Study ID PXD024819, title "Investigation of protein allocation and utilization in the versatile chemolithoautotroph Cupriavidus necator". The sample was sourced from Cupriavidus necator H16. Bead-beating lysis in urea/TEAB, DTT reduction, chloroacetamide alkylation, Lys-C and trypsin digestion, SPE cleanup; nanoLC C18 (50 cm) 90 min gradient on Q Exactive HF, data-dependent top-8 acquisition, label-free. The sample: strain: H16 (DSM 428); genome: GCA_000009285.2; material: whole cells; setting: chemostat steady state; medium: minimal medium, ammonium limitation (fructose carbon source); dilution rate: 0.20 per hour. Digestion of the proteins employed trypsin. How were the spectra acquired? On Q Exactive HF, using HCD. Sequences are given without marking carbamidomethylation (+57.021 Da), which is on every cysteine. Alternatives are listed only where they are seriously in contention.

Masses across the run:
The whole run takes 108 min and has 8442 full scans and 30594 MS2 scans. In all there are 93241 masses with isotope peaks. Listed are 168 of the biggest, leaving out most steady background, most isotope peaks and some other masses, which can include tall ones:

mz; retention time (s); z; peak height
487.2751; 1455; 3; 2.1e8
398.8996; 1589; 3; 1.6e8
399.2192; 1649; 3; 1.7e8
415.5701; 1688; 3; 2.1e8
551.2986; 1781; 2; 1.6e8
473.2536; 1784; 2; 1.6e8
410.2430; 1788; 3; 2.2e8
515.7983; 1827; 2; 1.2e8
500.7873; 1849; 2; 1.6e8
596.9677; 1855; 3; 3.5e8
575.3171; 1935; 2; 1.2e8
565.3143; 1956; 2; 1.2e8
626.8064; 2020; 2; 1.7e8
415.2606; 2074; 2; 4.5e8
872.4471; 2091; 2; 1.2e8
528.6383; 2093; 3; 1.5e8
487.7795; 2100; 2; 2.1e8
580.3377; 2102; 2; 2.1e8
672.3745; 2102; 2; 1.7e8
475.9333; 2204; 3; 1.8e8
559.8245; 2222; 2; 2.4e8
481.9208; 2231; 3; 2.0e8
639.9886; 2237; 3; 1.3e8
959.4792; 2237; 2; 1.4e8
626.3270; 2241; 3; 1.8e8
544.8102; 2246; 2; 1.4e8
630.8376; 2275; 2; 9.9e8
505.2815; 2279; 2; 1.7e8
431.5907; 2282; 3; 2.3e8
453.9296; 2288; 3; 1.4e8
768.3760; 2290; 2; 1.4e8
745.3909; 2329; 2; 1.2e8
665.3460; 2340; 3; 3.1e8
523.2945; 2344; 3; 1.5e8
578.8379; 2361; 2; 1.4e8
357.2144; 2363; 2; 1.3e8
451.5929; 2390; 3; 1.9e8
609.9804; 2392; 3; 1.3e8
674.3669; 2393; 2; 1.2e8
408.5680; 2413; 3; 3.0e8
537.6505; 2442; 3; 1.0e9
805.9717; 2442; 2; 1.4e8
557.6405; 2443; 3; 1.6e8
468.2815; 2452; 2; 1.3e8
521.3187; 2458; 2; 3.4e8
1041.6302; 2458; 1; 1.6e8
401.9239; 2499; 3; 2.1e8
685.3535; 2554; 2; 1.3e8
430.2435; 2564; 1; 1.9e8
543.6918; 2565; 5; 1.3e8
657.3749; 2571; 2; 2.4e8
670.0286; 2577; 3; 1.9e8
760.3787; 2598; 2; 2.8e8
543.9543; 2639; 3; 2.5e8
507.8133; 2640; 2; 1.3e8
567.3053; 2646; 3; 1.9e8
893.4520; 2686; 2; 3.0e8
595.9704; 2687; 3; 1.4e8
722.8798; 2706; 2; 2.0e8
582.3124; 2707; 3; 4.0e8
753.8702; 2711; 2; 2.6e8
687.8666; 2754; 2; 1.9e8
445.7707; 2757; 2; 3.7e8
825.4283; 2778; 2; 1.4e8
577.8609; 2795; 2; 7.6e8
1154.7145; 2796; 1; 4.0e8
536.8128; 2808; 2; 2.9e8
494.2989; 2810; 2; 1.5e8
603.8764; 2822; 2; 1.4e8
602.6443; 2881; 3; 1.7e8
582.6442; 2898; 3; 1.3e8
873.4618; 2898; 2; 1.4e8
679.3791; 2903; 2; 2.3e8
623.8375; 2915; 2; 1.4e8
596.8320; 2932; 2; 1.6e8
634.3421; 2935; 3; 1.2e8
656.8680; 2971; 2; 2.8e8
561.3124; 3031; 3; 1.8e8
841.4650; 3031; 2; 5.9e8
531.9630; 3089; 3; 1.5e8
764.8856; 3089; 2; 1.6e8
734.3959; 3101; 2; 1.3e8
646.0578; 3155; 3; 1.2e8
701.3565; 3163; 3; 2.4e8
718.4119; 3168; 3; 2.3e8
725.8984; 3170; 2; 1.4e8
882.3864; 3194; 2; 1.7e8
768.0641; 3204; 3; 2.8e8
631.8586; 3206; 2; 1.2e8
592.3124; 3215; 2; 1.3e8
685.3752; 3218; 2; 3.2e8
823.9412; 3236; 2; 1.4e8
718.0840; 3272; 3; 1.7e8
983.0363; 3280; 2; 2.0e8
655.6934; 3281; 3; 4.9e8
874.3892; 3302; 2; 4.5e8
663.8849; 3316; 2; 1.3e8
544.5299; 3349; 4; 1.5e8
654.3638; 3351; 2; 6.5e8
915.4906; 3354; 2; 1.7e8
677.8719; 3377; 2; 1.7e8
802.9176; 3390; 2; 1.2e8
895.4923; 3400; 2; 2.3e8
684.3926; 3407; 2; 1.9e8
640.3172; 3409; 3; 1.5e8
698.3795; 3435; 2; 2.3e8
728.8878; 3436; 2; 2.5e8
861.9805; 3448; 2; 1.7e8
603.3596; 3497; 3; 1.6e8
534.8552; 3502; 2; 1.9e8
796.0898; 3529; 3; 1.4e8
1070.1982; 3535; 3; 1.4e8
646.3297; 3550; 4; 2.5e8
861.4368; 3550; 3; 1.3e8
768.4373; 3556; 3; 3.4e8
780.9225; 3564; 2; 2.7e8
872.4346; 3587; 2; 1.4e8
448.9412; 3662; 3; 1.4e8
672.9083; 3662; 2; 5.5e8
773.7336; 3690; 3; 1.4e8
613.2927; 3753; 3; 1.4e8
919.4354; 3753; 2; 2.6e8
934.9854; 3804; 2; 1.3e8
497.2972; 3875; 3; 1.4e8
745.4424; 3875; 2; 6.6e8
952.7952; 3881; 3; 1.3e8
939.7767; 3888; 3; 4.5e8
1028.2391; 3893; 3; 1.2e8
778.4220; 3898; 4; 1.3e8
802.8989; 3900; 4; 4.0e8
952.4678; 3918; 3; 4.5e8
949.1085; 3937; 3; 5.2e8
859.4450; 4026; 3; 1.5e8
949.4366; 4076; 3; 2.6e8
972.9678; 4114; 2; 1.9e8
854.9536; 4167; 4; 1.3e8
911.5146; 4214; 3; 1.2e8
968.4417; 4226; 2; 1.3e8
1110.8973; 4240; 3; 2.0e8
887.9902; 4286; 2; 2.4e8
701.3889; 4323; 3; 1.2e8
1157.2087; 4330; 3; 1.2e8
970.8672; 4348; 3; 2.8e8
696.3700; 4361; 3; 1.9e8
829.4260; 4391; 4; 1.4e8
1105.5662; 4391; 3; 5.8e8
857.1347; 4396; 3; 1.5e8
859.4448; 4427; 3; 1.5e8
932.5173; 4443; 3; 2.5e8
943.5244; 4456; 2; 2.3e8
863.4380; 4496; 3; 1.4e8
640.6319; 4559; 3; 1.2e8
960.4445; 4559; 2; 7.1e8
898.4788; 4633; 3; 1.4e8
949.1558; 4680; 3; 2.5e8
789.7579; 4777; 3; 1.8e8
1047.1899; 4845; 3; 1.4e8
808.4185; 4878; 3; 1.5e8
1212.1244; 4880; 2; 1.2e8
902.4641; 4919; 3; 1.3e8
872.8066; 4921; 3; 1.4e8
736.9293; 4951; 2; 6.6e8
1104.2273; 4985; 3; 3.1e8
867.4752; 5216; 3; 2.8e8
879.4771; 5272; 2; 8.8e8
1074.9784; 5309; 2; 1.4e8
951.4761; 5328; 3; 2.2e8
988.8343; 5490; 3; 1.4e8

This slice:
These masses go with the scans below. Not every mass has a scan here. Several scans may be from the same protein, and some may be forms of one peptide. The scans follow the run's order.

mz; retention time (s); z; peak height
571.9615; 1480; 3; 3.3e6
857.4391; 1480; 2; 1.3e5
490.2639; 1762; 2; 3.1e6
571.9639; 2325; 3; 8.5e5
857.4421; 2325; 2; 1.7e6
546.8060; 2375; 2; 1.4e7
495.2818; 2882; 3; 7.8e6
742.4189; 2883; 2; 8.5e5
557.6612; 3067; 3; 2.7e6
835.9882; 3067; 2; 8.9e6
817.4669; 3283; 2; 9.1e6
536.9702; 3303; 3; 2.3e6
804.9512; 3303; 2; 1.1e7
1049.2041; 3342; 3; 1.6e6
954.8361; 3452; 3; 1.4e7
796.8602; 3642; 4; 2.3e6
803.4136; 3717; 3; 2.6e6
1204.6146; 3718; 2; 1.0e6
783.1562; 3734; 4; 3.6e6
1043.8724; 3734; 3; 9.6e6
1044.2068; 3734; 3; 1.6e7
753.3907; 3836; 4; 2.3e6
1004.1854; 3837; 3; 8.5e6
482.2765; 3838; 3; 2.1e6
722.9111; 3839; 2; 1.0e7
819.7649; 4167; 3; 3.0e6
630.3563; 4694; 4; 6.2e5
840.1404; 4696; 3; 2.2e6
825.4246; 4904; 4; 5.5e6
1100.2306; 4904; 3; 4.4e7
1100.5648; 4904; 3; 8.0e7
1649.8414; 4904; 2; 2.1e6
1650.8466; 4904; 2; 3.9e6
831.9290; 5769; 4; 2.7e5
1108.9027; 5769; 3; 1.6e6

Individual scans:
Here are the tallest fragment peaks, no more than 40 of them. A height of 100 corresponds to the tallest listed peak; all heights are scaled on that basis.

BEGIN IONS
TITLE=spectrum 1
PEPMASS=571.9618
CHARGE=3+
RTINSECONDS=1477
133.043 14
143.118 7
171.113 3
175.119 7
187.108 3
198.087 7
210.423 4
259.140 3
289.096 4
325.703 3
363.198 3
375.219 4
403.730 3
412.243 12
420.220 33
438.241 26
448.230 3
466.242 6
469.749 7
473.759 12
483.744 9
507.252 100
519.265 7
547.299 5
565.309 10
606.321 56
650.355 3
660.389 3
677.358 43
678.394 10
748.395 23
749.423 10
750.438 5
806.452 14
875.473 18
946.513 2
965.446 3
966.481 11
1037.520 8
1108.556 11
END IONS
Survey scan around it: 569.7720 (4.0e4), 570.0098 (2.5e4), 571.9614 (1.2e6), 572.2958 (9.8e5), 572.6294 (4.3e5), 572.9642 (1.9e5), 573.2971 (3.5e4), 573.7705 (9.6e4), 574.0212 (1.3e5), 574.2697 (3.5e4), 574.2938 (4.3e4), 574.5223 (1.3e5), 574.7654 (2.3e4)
Matched peaks: y1 (175.119), y3 (363.198), y4 (420.220), y5 (507.252), y6 (606.321), y7 (677.358), y8 (748.395), y10 (965.446), b5 (466.242), b6 (565.309), b7 (678.394), b8++ (375.219), b9 (806.452), b9++ (403.730), b10 (966.481), b10++ (483.744), b11 (1037.520), b11++ (519.265), b12 (1108.556), y2-NH3 (259.140), b5-H2O (448.230), b6-H2O (547.299), b7-H2O (660.389), int. AV-CO (143.118), int. AV (171.113), int. VS (187.108), int. AGC (289.096), imm C(cam) (133.043)
Peptide matches: {"VGAHTVIAGCAAVSGSTR": "99%"}
From: UDP-3-O-acylglucosamine N-acyltransferase (lpxD, Q0KA26)

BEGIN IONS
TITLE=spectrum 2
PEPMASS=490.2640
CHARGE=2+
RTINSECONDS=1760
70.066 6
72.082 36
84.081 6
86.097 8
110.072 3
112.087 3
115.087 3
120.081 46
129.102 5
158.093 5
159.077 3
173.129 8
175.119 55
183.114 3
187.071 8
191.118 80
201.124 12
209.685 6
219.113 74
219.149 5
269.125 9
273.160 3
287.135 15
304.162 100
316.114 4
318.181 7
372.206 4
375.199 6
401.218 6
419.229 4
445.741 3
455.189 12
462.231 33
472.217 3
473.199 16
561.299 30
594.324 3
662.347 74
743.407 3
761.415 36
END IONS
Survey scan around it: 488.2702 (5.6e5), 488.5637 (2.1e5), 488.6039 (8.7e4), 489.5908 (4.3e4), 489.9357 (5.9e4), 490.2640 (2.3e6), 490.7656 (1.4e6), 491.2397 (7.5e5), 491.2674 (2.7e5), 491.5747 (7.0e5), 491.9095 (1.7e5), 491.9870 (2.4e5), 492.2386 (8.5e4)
Matched peaks: y1 (175.119), y2 (304.162), y3 (375.199), y4 (462.231), y5 (561.299), y6 (662.347), y7 (761.415), b2 (219.113), b3 (318.181), b4 (419.229), y1-NH3 (158.093), y2-NH3 (287.135), y7-H2O (743.407), y7-H2O++ (372.206), y8-H2O++ (445.741), b4-H2O (401.218), a2 (191.118), int. SA (159.077), int. VT-CO (173.129), int. VT-H2O (183.114), int. VT (201.124), imm V (72.082), imm R-NH3 (112.087), imm F (120.081)
Peptide matches: {"AFVTVSAER": "99%"}
From: PLP-dependent aminotransferase family protein (H16_A2662, Q0K8C9)

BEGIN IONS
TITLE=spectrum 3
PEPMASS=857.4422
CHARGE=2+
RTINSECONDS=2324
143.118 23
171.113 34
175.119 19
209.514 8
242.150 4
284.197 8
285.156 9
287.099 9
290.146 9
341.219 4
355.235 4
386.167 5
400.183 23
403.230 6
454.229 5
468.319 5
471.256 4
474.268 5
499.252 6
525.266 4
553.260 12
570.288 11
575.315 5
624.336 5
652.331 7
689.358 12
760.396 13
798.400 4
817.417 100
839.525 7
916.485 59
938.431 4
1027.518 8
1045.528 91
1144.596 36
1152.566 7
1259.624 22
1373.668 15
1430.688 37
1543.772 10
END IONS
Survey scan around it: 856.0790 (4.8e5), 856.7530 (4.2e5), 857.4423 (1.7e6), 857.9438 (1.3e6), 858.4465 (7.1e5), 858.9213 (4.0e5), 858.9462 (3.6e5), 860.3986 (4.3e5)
Matched peaks: y1 (175.119), y2 (290.146), y3 (403.230), y4 (474.268), y5 (575.315), y6 (689.358), y7 (760.396), y8 (817.417), y9 (916.485), y10 (1045.528), y11 (1144.596), y12 (1259.624), y13 (1373.668), y14 (1430.688), y15 (1543.772), b2 (171.113), b3 (284.197), b4 (341.219), b6 (570.288), b8 (798.400), y10-H2O (1027.518), b6-NH3 (553.260), b7-NH3 (652.331), a2 (143.118), int. LGN (285.156), int. GND (287.099), int. GNDV (386.167), int. LGND (400.183)
Peptide matches: {"AVLGNDVEVGANTAIDR": "99%"}
From: UDP-3-O-acylglucosamine N-acyltransferase (lpxD, Q0KA26)

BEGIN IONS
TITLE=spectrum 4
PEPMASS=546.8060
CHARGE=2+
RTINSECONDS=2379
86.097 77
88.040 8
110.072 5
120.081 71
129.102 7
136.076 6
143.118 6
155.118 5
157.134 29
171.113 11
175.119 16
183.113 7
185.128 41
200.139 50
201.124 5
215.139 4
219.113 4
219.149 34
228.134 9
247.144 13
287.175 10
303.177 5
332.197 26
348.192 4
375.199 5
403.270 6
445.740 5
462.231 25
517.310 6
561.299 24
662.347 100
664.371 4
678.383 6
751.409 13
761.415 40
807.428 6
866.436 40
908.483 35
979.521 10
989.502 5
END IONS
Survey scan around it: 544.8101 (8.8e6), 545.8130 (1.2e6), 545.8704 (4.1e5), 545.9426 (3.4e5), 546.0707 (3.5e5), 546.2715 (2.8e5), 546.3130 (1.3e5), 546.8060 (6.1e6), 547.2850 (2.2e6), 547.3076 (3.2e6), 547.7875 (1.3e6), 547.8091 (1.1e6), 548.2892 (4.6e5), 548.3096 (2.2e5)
Relative to scan 2, this peptide measures about 113.08 Da heavier. Shared peaks include that scan's y1, y3, y4, y5, y6 and y7. Shifted by that mass: that scan's b2 to 332.197 (b3 here).
Matched peaks: y1 (175.119), y3 (375.199), y4 (462.231), y5 (561.299), y6 (662.347), y7 (761.415), y8 (908.483), y9 (979.521), b2 (185.128), b3 (332.197), y8-H2O++ (445.740), a2 (157.134), int. VT-H2O (183.113), int. VT (201.124), int. AF (219.113), int. FV-CO (219.149), int. FV (247.144), int. FVT (348.192), imm L/I (86.097), imm F (120.081)
Peptide matches: {"LAFVTVSAER": "99%"}
From: PLP-dependent aminotransferase family protein (H16_A2662, Q0K8C9)

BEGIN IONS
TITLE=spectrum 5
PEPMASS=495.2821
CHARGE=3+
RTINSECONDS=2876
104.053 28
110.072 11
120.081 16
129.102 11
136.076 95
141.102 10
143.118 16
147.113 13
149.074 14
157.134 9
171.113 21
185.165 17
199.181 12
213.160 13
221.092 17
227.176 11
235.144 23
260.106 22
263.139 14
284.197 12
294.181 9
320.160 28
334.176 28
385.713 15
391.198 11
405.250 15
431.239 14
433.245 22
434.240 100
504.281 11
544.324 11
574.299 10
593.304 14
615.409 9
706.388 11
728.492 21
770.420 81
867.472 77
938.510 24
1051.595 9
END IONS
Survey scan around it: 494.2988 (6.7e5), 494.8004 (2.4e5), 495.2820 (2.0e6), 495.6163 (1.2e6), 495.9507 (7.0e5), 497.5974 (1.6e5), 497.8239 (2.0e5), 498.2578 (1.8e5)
Matched peaks: y1 (147.113), y2 (294.181), y3 (431.239), y4 (544.324), y6 (770.420), y6++ (385.713), y7 (867.472), y7++ (434.240), y8 (938.510), y9 (1051.595), b2 (171.113), b3 (334.176), b4 (433.245), y1-H2O (129.102), a2 (143.118), a4 (405.250), int. VI-CO (185.165), int. VI (213.160), int. GY (221.092), int. YV-CO (235.144), int. YV (263.139), int. VIA (284.197), int. GYV (320.160), int. PPELH (574.299), imm H (110.072), imm F (120.081), imm Y (136.076)
Peptide matches: {"LGYVIAPPELHFK": "99%"}
From: PLP-dependent aminotransferase family protein (H16_A2662, Q0K8C9)

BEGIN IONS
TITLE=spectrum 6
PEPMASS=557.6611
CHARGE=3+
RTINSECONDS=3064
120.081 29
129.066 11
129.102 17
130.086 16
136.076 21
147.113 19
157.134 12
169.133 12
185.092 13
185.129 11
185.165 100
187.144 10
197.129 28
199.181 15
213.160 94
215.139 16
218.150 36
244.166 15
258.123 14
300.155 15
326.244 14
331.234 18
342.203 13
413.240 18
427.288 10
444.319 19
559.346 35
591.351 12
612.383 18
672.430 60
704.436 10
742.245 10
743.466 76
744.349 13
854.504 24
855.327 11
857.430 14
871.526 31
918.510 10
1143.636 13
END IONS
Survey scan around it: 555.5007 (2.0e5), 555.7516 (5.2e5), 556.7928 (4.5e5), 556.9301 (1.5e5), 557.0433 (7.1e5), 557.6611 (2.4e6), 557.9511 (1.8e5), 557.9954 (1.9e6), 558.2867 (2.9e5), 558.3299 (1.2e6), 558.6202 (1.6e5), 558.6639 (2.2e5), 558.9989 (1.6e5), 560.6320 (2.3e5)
Matched peaks: y1 (147.113), y2 (218.150), y3 (331.234), y4 (444.319), y5 (559.346), y6 (672.430), y7 (743.466), y8 (871.526), y11 (1143.636), b2 (213.160), b3 (326.244), b4 (427.288), y1-H2O (129.102), y1-NH3 (130.086), y8-NH3 (854.504), a2 (185.165), int. AL-CO (157.134), int. AL (185.129), int. IT-CO (187.144), int. IT-H2O (197.129), int. IT (215.139), int. ALD (300.155), int. LDL (342.203), int. ALDL (413.240)
Peptide matches: {"VLITTGSQQALDLIAK": "98%"}
From: PLP-dependent aminotransferase family protein (H16_A2662, Q0K8C9)

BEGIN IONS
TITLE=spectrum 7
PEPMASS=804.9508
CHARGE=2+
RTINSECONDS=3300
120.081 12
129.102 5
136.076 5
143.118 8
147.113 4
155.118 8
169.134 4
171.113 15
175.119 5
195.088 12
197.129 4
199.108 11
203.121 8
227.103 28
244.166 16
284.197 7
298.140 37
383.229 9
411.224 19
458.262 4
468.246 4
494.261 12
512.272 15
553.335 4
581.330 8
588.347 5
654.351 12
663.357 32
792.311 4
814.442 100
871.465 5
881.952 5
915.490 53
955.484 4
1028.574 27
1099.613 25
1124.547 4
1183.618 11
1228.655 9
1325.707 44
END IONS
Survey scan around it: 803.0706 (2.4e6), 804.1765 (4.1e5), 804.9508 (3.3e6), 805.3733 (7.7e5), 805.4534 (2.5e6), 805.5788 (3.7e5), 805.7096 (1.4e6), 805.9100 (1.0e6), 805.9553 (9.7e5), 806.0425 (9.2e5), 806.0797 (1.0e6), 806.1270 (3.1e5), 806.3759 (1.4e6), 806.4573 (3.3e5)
Matched peaks: y1 (175.119), y6 (588.347), y8 (814.442), y9 (915.490), y10 (1028.574), y11 (1099.613), y12 (1228.655), y13 (1325.707), y13++ (663.357), b2 (171.113), b3 (284.197), b6 (581.330), y13-H2O++ (654.351), a2 (143.118), a6 (553.335), int. TP (199.108), int. PE (227.103), int. PEA (298.140), int. ALTP (383.229), int. LPEA (411.224), int. PEALT (512.272)
Peptide matches: {"GLLPEALTPELTAGAR": "99%"}
From: PLP-dependent aminotransferase family protein (H16_A2662, Q0K8C9)

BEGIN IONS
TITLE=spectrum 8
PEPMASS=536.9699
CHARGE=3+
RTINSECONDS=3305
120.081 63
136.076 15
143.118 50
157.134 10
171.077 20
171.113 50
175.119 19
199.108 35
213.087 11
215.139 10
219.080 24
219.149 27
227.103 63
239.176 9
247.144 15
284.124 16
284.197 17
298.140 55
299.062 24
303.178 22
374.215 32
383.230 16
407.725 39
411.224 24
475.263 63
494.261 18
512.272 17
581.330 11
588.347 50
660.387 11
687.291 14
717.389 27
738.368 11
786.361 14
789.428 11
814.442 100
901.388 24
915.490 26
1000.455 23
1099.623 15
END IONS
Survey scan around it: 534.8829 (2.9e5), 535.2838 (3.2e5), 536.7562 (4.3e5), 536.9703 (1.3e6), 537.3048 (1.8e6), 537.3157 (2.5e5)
The same neutral mass as scan 7, in a different charge state and at about the same time. Shared peaks include that scan's b2, b3, b6, y1, y6, y8 and y9.
Matched peaks: y1 (175.119), y3 (303.178), y4 (374.215), y5 (475.263), y6 (588.347), y7 (717.389), y8 (814.442), y8++ (407.725), y9 (915.490), b2 (171.113), b3 (284.197), b6 (581.330), a2 (143.118), int. TP (199.108), int. LT (215.139), int. PE (227.103), int. PEA (298.140), int. ALTP (383.230), int. LPEA (411.224), int. PEALT (512.272)
Peptide matches: {"GLLPEALTPELTAGAR": "99%"}
From: PLP-dependent aminotransferase family protein (H16_A2662, Q0K8C9)

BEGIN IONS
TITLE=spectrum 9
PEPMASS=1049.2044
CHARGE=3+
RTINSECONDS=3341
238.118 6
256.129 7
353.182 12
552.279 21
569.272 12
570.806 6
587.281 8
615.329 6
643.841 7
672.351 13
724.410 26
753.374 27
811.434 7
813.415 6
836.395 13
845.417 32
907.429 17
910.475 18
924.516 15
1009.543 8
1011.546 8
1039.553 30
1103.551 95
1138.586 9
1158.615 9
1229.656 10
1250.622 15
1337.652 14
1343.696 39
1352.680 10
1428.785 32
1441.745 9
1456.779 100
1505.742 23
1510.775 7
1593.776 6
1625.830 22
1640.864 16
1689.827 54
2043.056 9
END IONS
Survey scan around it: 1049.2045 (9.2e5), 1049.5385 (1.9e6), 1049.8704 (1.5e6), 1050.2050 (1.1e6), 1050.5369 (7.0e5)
Matched peaks: y8 (836.395), y9 (907.429), y11 (1103.551), y11++ (552.279), y12 (1250.622), y13 (1337.652), y15 (1505.742), y15++ (753.374), y17 (1689.827), y17++ (845.417), b7 (811.434), b8 (924.516), b9 (1011.546), b10 (1158.615), b11 (1229.656), b11++ (615.329), b12++ (643.841), b13 (1343.696), b13++ (672.351), b14 (1456.779), b16 (1640.864), b20 (2043.056), y11-CH4SO (1039.553), y15-CH4SO (1441.745), y17-CH4SO (1625.830), y17-CH4SO++ (813.415), b10-H2O++ (570.806), a14 (1428.785), int. SPA-H2O (238.118), int. SPA (256.129), int. PSPA (353.182), int. PSPASF (587.281)
Peptide matches: {"VTERPEVISFAGGLPSPASFPVAAM(+15.99)EAATAR": "90%"}
From: PLP-dependent aminotransferase family protein (H16_A2662, Q0K8C9)

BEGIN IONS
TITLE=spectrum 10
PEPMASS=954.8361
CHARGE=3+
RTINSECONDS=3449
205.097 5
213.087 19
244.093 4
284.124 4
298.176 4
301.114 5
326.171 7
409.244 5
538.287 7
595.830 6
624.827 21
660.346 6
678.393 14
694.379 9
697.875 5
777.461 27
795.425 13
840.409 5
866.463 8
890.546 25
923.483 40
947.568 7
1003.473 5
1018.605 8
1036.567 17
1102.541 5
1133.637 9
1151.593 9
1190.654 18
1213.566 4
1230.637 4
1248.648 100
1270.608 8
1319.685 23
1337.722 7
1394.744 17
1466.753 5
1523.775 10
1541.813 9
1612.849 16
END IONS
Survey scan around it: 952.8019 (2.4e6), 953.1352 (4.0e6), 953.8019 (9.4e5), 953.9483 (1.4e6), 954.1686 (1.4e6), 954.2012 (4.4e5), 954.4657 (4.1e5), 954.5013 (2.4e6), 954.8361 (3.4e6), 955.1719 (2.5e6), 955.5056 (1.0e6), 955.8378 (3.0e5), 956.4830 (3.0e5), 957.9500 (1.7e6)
Matched peaks: y3 (409.244), y4 (538.287), y6 (694.379), y7 (795.425), y8 (866.463), y9 (923.483), y10 (1036.567), y11 (1151.593), y12 (1248.648), y12++ (624.827), y13 (1319.685), y13++ (660.346), y14 (1466.753), y15 (1523.775), b7 (678.393), b8 (777.461), b9 (890.546), b10 (947.568), b11 (1018.605), b12 (1133.637), b13 (1190.654), b13++ (595.830), b14 (1337.722), b15 (1394.744), b15++ (697.875), b16 (1541.813), b17 (1612.849), y12-H2O (1230.637), int. GF (205.097), int. PD (213.087), int. GAD (244.093), int. APD (284.124), int. GADG (301.114), int. PDI (326.171)
Peptide matches: {"AILHSGVVIGADGFGFAPDIGATGVEYVK via the M+2 peak": "99%"}
From: UDP-3-O-acylglucosamine N-acyltransferase (lpxD, Q0KA26)

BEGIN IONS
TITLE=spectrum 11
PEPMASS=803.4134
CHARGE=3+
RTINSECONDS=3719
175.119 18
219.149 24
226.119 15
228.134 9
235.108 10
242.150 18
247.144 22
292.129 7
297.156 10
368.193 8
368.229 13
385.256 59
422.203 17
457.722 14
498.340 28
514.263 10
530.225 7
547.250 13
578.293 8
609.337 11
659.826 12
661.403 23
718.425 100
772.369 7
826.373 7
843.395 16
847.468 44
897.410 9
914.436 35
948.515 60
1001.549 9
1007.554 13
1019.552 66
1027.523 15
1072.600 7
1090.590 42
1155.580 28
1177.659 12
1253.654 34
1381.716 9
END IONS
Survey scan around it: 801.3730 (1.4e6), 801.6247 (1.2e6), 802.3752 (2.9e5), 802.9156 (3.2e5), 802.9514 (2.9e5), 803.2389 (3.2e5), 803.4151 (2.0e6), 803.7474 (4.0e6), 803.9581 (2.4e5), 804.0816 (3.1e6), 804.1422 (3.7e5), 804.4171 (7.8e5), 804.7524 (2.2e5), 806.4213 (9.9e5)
Matched peaks: y1 (175.119), y3 (385.256), y4 (498.340), y5 (661.403), y6 (718.425), y7 (847.468), y8 (948.515), y9 (1019.552), y10 (1090.590), y11 (1253.654), y12 (1381.716), b2 (247.144), b5 (547.250), b7 (772.369), b8 (843.395), b9 (914.436), b10 (1027.523), b11 (1155.580), y3-NH3 (368.229), y9-H2O (1001.549), b5-NH3 (530.225), b8-NH3 (826.373), b9-NH3 (897.410), a2 (219.149), int. PQ (226.119), int. YA (235.108), int. LQ (242.150), int. QY (292.129), int. PQA (297.156), int. PQAA (368.193), int. PQAALQ (609.337)
Peptide matches: {"VFADNPQAALQYAATEGYLPLR": "99%"}
From: PLP-dependent aminotransferase family protein (H16_A2662, Q0K8C9)

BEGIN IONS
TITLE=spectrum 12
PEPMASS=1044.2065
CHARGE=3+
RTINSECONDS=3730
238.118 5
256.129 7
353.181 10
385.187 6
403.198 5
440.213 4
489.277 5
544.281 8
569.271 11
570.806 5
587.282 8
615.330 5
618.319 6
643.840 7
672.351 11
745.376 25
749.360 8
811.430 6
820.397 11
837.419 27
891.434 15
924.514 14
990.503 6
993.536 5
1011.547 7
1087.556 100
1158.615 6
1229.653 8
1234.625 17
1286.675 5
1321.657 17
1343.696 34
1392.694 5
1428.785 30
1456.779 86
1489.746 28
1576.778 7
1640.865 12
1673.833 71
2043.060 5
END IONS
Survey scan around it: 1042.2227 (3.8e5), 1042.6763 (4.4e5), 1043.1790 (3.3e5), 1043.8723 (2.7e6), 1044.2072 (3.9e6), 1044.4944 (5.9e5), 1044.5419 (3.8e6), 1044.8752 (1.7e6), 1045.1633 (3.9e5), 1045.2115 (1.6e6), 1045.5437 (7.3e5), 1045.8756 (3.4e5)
Matched peaks: y5 (489.277), y6 (618.319), y7 (749.360), y8 (820.397), y9 (891.434), y10 (990.503), y11 (1087.556), y11++ (544.281), y12 (1234.625), y13 (1321.657), y14 (1392.694), y15 (1489.746), y15++ (745.376), y16 (1576.778), y17 (1673.833), y17++ (837.419), b7 (811.430), b8 (924.514), b9 (1011.547), b10 (1158.615), b11 (1229.653), b11++ (615.330), b12 (1286.675), b12++ (643.840), b13 (1343.696), b13++ (672.351), b14 (1456.779), b16 (1640.865), b20 (2043.060), b9-H2O (993.536), b10-H2O++ (570.806), a14 (1428.785), int. SPA-H2O (238.118), int. SPA (256.129), int. PSPA (353.181), int. PASF (403.198), int. PSPAS (440.213), int. PSPASF (587.282)
Peptide matches: {"VTERPEVISFAGGLPSPASFPVAAMEAATAR via the M+1 peak": "99%"}
From: PLP-dependent aminotransferase family protein (H16_A2662, Q0K8C9)

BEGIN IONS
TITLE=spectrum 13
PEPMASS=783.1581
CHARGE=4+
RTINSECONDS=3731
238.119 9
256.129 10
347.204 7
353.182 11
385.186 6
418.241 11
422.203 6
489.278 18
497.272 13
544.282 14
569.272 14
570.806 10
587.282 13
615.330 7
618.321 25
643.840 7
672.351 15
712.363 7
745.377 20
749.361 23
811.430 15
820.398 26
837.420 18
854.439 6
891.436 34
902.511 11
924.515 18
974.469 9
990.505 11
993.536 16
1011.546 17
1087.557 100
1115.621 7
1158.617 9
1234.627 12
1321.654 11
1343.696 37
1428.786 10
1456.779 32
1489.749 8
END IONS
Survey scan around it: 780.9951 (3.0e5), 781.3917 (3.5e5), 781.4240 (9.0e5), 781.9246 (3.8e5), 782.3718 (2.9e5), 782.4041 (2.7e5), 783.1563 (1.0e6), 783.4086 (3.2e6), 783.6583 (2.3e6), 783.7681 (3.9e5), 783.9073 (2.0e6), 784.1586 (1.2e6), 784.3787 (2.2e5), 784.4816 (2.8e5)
Against scan 9, this peptide measures about 15.99 Da lighter. The peaks in common include scan 9's b8, b9, b10, b11++, b12++, b13, b13++ and b14. Shifted by that mass, divided by the ion's charge: scan 9's y8 to 820.398, y9 to 891.436, y11 to 1087.557, y11++ to 544.282, y12 to 1234.627.
Matched peaks: y3 (347.204), y4 (418.241), y5 (489.278), y6 (618.321), y7 (749.361), y8 (820.398), y9 (891.436), y10 (990.505), y11 (1087.557), y11++ (544.282), y12 (1234.627), y13 (1321.654), y15 (1489.749), y15++ (745.377), y17++ (837.420), b6 (712.363), b7 (811.430), b8 (924.515), b9 (1011.546), b10 (1158.617), b11++ (615.330), b12++ (643.840), b13 (1343.696), b13++ (672.351), b14 (1456.779), b9-H2O (993.536), b9-H2O++ (497.272), b10-H2O++ (570.806), a14 (1428.786), int. SPA-H2O (238.119), int. SPA (256.129), int. PSPA (353.182), int. PSPASF (587.282)
Peptide matches: {"VTERPEVISFAGGLPSPASFPVAAMEAATAR": "99%"}
From: PLP-dependent aminotransferase family protein (H16_A2662, Q0K8C9)

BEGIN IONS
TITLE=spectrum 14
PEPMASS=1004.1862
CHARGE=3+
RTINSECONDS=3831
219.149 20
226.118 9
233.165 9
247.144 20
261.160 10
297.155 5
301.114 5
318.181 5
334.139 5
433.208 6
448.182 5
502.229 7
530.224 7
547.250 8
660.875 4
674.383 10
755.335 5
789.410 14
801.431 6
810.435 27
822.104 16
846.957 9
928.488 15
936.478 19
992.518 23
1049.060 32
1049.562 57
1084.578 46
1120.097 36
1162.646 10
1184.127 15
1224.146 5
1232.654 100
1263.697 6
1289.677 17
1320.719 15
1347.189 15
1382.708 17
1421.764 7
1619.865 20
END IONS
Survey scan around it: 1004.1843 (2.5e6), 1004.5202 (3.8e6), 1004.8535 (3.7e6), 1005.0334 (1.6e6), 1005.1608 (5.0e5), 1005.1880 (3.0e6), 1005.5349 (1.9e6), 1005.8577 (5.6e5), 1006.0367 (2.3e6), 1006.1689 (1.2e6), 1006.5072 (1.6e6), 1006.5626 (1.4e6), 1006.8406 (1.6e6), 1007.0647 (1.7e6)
Matched peaks: y11++ (660.875), y15++ (846.957), y16++ (928.488), y17++ (992.518), y18++ (1049.060), y19++ (1084.578), y20++ (1120.097), y21++ (1184.127), y22++ (1232.654), y23++ (1289.677), y24++ (1347.189), y25++ (1382.708), b2 (247.144), b3 (318.181), b4 (433.208), b5 (547.250), y22-NH3++ (1224.146), b5-NH3 (530.224), b7-NH3 (755.335), a2 (219.149), int. PQ (226.118), int. PQA (297.155), int. ADN (301.114), int. FAD (334.139), int. FADN (448.182), y18++ iso1 (1049.562)
Peptide matches: {"VFADNPQAALQYAATEGYLPLREFVAR": "99%"}
From: PLP-dependent aminotransferase family protein (H16_A2662, Q0K8C9)

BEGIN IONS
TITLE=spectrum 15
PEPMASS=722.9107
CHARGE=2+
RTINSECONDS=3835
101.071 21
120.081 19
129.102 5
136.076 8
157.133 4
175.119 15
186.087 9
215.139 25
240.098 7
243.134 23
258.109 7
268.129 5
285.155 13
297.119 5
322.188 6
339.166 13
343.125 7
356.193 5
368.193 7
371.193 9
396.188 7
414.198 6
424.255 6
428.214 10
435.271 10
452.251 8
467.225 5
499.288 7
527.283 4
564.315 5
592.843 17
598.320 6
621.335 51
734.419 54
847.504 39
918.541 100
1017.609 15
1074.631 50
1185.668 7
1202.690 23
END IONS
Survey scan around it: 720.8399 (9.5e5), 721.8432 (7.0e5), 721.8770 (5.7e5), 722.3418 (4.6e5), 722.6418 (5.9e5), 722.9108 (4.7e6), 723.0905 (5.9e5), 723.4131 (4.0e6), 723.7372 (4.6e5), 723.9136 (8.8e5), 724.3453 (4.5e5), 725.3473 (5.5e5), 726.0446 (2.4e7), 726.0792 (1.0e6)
Matched peaks: y1 (175.119), y2 (322.188), y3 (435.271), y4 (564.315), y5 (621.335), y6 (734.419), y7 (847.504), y7++ (424.255), y8 (918.541), y9 (1017.609), y10 (1074.631), y11 (1202.690), b2 (243.134), b3 (371.193), b4 (428.214), b5 (527.283), b6 (598.320), y11-NH3 (1185.668), y11-H2O++ (592.843), a2 (215.139), a5 (499.288), int. QG (186.087), int. EQ-H2O (240.098), int. EQ (258.109), int. QGV (285.155), int. QGVA (356.193), int. EQGV (414.198), imm Q (101.071), imm F (120.081)
Peptide matches: {"IEQGVAILGELFR": "99%"}
From: PLP-dependent aminotransferase family protein (H16_A2662, Q0K8C9)

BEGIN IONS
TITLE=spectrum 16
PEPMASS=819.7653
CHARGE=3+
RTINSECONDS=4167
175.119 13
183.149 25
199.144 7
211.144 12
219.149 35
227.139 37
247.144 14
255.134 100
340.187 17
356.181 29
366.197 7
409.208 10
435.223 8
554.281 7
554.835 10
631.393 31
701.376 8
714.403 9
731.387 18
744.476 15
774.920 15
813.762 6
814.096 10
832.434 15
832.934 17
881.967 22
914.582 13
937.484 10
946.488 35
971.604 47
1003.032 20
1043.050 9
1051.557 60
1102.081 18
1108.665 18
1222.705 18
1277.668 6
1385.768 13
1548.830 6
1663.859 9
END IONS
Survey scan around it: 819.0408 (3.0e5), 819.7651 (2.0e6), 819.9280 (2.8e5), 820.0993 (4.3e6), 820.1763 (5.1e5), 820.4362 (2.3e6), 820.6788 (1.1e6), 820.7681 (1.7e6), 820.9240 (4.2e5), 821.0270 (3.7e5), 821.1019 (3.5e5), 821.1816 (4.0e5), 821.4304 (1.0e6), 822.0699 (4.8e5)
Matched peaks: none made
Peptide matches: not identified

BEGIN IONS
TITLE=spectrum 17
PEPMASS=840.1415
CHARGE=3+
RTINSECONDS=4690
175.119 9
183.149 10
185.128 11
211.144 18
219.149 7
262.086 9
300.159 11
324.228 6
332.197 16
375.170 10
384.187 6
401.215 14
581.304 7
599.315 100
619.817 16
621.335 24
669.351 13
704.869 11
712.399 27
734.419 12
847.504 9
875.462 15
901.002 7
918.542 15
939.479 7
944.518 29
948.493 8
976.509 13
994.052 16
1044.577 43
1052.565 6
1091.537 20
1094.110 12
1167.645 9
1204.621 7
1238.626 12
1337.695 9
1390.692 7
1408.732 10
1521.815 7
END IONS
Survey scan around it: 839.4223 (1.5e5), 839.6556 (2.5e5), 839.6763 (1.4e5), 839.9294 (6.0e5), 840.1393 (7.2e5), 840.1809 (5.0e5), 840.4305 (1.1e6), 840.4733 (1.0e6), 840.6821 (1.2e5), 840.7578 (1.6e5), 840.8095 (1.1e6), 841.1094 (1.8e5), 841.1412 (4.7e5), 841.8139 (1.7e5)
Against scan 15, this peptide measures about 1073.60 Da heavier. Shared peaks include scan 15's y1, y5, y6, y7 and y8.
Matched peaks: y1 (175.119), y5 (621.335), y6 (734.419), y7 (847.504), y8 (918.542), y16++ (901.002), y17++ (944.518), y18++ (994.052), y19++ (1044.577), y20++ (1094.110), y21++ (1167.645), b2 (185.128), b3 (332.197)
Peptide matches: {"LAFVTVSAERIEQGVAILGELFR": "99%"}
From: PLP-dependent aminotransferase family protein (H16_A2662, Q0K8C9)

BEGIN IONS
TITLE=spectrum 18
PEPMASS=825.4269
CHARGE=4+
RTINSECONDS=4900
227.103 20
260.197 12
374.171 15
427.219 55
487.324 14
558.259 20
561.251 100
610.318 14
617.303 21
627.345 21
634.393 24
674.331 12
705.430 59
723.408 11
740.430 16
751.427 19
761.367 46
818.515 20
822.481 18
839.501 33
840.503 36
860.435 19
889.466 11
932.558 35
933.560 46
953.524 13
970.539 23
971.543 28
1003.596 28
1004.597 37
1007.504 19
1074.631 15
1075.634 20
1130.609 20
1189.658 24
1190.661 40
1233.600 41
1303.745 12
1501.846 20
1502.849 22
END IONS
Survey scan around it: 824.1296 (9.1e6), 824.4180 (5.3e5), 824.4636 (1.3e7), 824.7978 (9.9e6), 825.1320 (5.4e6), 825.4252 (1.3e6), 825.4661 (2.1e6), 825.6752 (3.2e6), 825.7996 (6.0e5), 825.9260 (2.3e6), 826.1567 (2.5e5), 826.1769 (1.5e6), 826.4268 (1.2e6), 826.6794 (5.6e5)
Matched peaks: y5 (561.251), y6 (674.331), y7 (761.367), y8 (860.435), y9 (1007.504), y11 (1233.600), y11++ (617.303), b8 (889.466), b11 (1130.609), int. FEP (374.171), int. VETP (427.219)
Peptide matches: {"VLVETPSYLGALQAFSLFEPEFVSIPSDDK": "90%"}
From: PLP-dependent aminotransferase family protein (H16_A2662, Q0K8C9)
Another precursor seems to contribute: LAGSANLLVMPTLDAANIAFNLLK [z=3] - y2 (260.197), y4 (487.324), b7 (627.345), y5 (634.393), y6 (705.430), b8 (740.430), y7 (818.515), b9 (839.501), y8 (932.558), b10 (970.539), y9 (1003.596), y10 (1074.631), y11 (1189.658)

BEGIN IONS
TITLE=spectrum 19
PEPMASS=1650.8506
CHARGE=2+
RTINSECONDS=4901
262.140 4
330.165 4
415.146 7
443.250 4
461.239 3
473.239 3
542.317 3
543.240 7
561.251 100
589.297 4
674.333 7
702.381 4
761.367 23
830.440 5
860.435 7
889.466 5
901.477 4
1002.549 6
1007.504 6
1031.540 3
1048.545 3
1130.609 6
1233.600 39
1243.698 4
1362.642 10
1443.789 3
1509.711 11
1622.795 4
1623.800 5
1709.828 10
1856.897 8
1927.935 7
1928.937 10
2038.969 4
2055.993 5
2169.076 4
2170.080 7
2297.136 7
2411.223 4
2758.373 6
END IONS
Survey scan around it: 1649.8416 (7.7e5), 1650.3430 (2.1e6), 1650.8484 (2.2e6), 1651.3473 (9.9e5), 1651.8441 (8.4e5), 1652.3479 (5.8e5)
Matched peaks: y2 (262.140), y5 (561.251), y6 (674.333), y7 (761.367), y8 (860.435), y9 (1007.504), y11 (1233.600), y12 (1362.642), y13 (1509.711), y14 (1622.795), y15 (1709.828), y16 (1856.897), y17 (1927.935), y18 (2055.993), y19 (2169.076), y21 (2297.136), b5 (542.317), b8 (889.466), b9 (1002.549), b11 (1130.609), b12 (1243.698), y5-H2O (543.240), y18-NH3 (2038.969), int. VET (330.165), int. PSDD (415.146), int. LVET (443.250), int. PSYL (461.239), int. PEFV (473.239), int. PSYLGA (589.297), y14 iso1 (1623.800), y17 iso1 (1928.937), y19 iso1 (2170.080)
Peptide matches: {"VLVETPSYLGALQAFSLFEPEFVSIPSDDK via the M+2 peak": "99%"}
From: PLP-dependent aminotransferase family protein (H16_A2662, Q0K8C9)

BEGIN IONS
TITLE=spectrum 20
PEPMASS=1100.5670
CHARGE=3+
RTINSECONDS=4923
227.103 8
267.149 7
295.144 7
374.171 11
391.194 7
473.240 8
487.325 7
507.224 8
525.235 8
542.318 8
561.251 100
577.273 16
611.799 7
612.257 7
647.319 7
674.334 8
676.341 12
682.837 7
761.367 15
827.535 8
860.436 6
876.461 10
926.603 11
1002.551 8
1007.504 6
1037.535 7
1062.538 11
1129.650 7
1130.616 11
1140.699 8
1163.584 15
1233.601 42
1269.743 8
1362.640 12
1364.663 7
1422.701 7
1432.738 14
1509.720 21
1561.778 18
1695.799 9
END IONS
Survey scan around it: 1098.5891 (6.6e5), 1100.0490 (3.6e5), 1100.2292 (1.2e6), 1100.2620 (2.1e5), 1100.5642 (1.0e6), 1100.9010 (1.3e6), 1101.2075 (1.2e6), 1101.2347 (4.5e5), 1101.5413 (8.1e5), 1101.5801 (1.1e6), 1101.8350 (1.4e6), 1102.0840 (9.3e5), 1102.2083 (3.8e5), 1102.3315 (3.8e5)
Matched peaks: y5 (561.251), y6 (674.334), y7 (761.367), y8 (860.436), y9 (1007.504), y11 (1233.601), y12 (1362.640), y13 (1509.720), b5 (542.318), b9 (1002.551), b11 (1130.616), int. EP (227.103), int. FEP (374.171), int. PEFV (473.240)
Peptide matches: {"VLVETPSYLGALQAFSLFEPEFVSIPSDDK via the M+1 peak": "90%"}
From: PLP-dependent aminotransferase family protein (H16_A2662, Q0K8C9)

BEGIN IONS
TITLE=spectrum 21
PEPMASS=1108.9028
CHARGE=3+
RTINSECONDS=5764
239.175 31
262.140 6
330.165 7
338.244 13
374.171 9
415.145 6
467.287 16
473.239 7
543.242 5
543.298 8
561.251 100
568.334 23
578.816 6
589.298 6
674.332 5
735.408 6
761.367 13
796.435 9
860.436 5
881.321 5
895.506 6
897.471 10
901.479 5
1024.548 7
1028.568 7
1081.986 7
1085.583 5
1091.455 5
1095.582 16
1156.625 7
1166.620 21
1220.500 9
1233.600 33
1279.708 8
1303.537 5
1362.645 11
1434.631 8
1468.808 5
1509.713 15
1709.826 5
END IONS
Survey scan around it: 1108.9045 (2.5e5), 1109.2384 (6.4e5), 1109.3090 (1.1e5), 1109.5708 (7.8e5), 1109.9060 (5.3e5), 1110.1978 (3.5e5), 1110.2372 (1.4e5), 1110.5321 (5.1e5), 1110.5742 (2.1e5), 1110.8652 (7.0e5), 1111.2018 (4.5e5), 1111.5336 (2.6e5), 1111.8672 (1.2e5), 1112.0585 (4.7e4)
Against scan 18, this peptide measures about 26.01 Da heavier. Recurring here: scan 18's y5, y6, y7, y8 and y11. Moved by the same mass: that scan's b11 to 1156.625.
Matched peaks: y2 (262.140), y5 (561.251), y6 (674.332), y7 (761.367), y8 (860.436), y11 (1233.600), y12 (1362.645), y13 (1509.713), y15 (1709.826), b2 (239.175), b3 (338.244), b4 (467.287), b5 (568.334), b9 (1028.568), b10 (1085.583), b11 (1156.625), b14 (1468.808), y5-H2O (543.242), b8-H2O (897.471), int. VET (330.165), int. FEP (374.171), int. PSDD (415.145), int. PEFV (473.239), int. PSYLGA (589.298)
Peptide matches: {"(+26.02)-VLVETPSYLGALQAFSLFEPEFVSIPSDDK": "90%"}
From: PLP-dependent aminotransferase family protein (H16_A2662, Q0K8C9)

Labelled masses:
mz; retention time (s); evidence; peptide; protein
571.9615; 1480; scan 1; VGAHTVIAGCAAVSGSTR; lpxD
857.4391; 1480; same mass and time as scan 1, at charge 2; VGAHTVIAGCAAVSGSTR; lpxD
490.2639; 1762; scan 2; AFVTVSAER; PLP-dependent aminotransferase family protein (Q0K8C9)
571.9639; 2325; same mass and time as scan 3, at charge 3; AVLGNDVEVGANTAIDR; lpxD
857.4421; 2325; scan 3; AVLGNDVEVGANTAIDR; lpxD
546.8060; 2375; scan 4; LAFVTVSAER; PLP-dependent aminotransferase family protein (Q0K8C9)
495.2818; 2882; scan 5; LGYVIAPPELHFK; PLP-dependent aminotransferase family protein (Q0K8C9)
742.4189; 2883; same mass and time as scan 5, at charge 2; LGYVIAPPELHFK; PLP-dependent aminotransferase family protein (Q0K8C9)
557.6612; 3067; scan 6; VLITTGSQQALDLIAK; PLP-dependent aminotransferase family protein (Q0K8C9)
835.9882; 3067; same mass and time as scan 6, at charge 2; VLITTGSQQALDLIAK; PLP-dependent aminotransferase family protein (Q0K8C9)
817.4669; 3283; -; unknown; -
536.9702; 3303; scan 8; GLLPEALTPELTAGAR; PLP-dependent aminotransferase family protein (Q0K8C9)
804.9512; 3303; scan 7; GLLPEALTPELTAGAR; PLP-dependent aminotransferase family protein (Q0K8C9)
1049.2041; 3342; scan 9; VTERPEVISFAGGLPSPASFPVAAM(+15.99)EAATAR; PLP-dependent aminotransferase family protein (Q0K8C9)
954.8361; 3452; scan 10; AILHSGVVIGADGFGFAPDIGATGVEYVK via the M+2 peak; lpxD
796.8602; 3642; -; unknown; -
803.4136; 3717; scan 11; VFADNPQAALQYAATEGYLPLR; PLP-dependent aminotransferase family protein (Q0K8C9)
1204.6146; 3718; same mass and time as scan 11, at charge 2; VFADNPQAALQYAATEGYLPLR; PLP-dependent aminotransferase family protein (Q0K8C9)
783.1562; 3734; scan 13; VTERPEVISFAGGLPSPASFPVAAMEAATAR; PLP-dependent aminotransferase family protein (Q0K8C9)
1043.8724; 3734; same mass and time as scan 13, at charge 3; VTERPEVISFAGGLPSPASFPVAAMEAATAR; PLP-dependent aminotransferase family protein (Q0K8C9)
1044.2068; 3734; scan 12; VTERPEVISFAGGLPSPASFPVAAMEAATAR via the M+1 peak; PLP-dependent aminotransferase family protein (Q0K8C9)
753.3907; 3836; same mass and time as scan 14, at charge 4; VFADNPQAALQYAATEGYLPLREFVAR; PLP-dependent aminotransferase family protein (Q0K8C9)
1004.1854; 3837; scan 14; VFADNPQAALQYAATEGYLPLREFVAR; PLP-dependent aminotransferase family protein (Q0K8C9)
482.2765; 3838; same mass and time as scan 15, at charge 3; IEQGVAILGELFR; PLP-dependent aminotransferase family protein (Q0K8C9)
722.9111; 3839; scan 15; IEQGVAILGELFR; PLP-dependent aminotransferase family protein (Q0K8C9)
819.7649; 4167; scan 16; unknown; -
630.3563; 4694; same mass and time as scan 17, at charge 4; LAFVTVSAERIEQGVAILGELFR; PLP-dependent aminotransferase family protein (Q0K8C9)
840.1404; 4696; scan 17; LAFVTVSAERIEQGVAILGELFR; PLP-dependent aminotransferase family protein (Q0K8C9)
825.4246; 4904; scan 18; VLVETPSYLGALQAFSLFEPEFVSIPSDDK; PLP-dependent aminotransferase family protein (Q0K8C9)
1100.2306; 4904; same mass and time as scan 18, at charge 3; VLVETPSYLGALQAFSLFEPEFVSIPSDDK; PLP-dependent aminotransferase family protein (Q0K8C9)
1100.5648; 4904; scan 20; VLVETPSYLGALQAFSLFEPEFVSIPSDDK via the M+1 peak; PLP-dependent aminotransferase family protein (Q0K8C9)
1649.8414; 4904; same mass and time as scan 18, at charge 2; VLVETPSYLGALQAFSLFEPEFVSIPSDDK; PLP-dependent aminotransferase family protein (Q0K8C9)
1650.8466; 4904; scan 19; VLVETPSYLGALQAFSLFEPEFVSIPSDDK via the M+2 peak; PLP-dependent aminotransferase family protein (Q0K8C9)
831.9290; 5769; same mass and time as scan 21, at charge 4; (+26.02)-VLVETPSYLGALQAFSLFEPEFVSIPSDDK; PLP-dependent aminotransferase family protein (Q0K8C9)
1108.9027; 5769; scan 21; (+26.02)-VLVETPSYLGALQAFSLFEPEFVSIPSDDK; PLP-dependent aminotransferase family protein (Q0K8C9)

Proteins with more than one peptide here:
- Scans 1, 3 and 10: 3 peptides of UDP-3-O-acylglucosamine N-acyltransferase (lpxD, Q0KA26). These scans cover residues 179-207, 214-230 and 256-273 of its 363 residues.
- Scans 2, 4, 5, 6, 7, 8, 9, 11, 12, 13, 14, 15, 17, 18, 19, 20 and 21: 11 peptides of PLP-dependent aminotransferase family protein (H16_A2662, Q0K8C9). These scans cover residues 23-80, 89-104, 113-158, 236-248 and 360-382 of its 396 residues.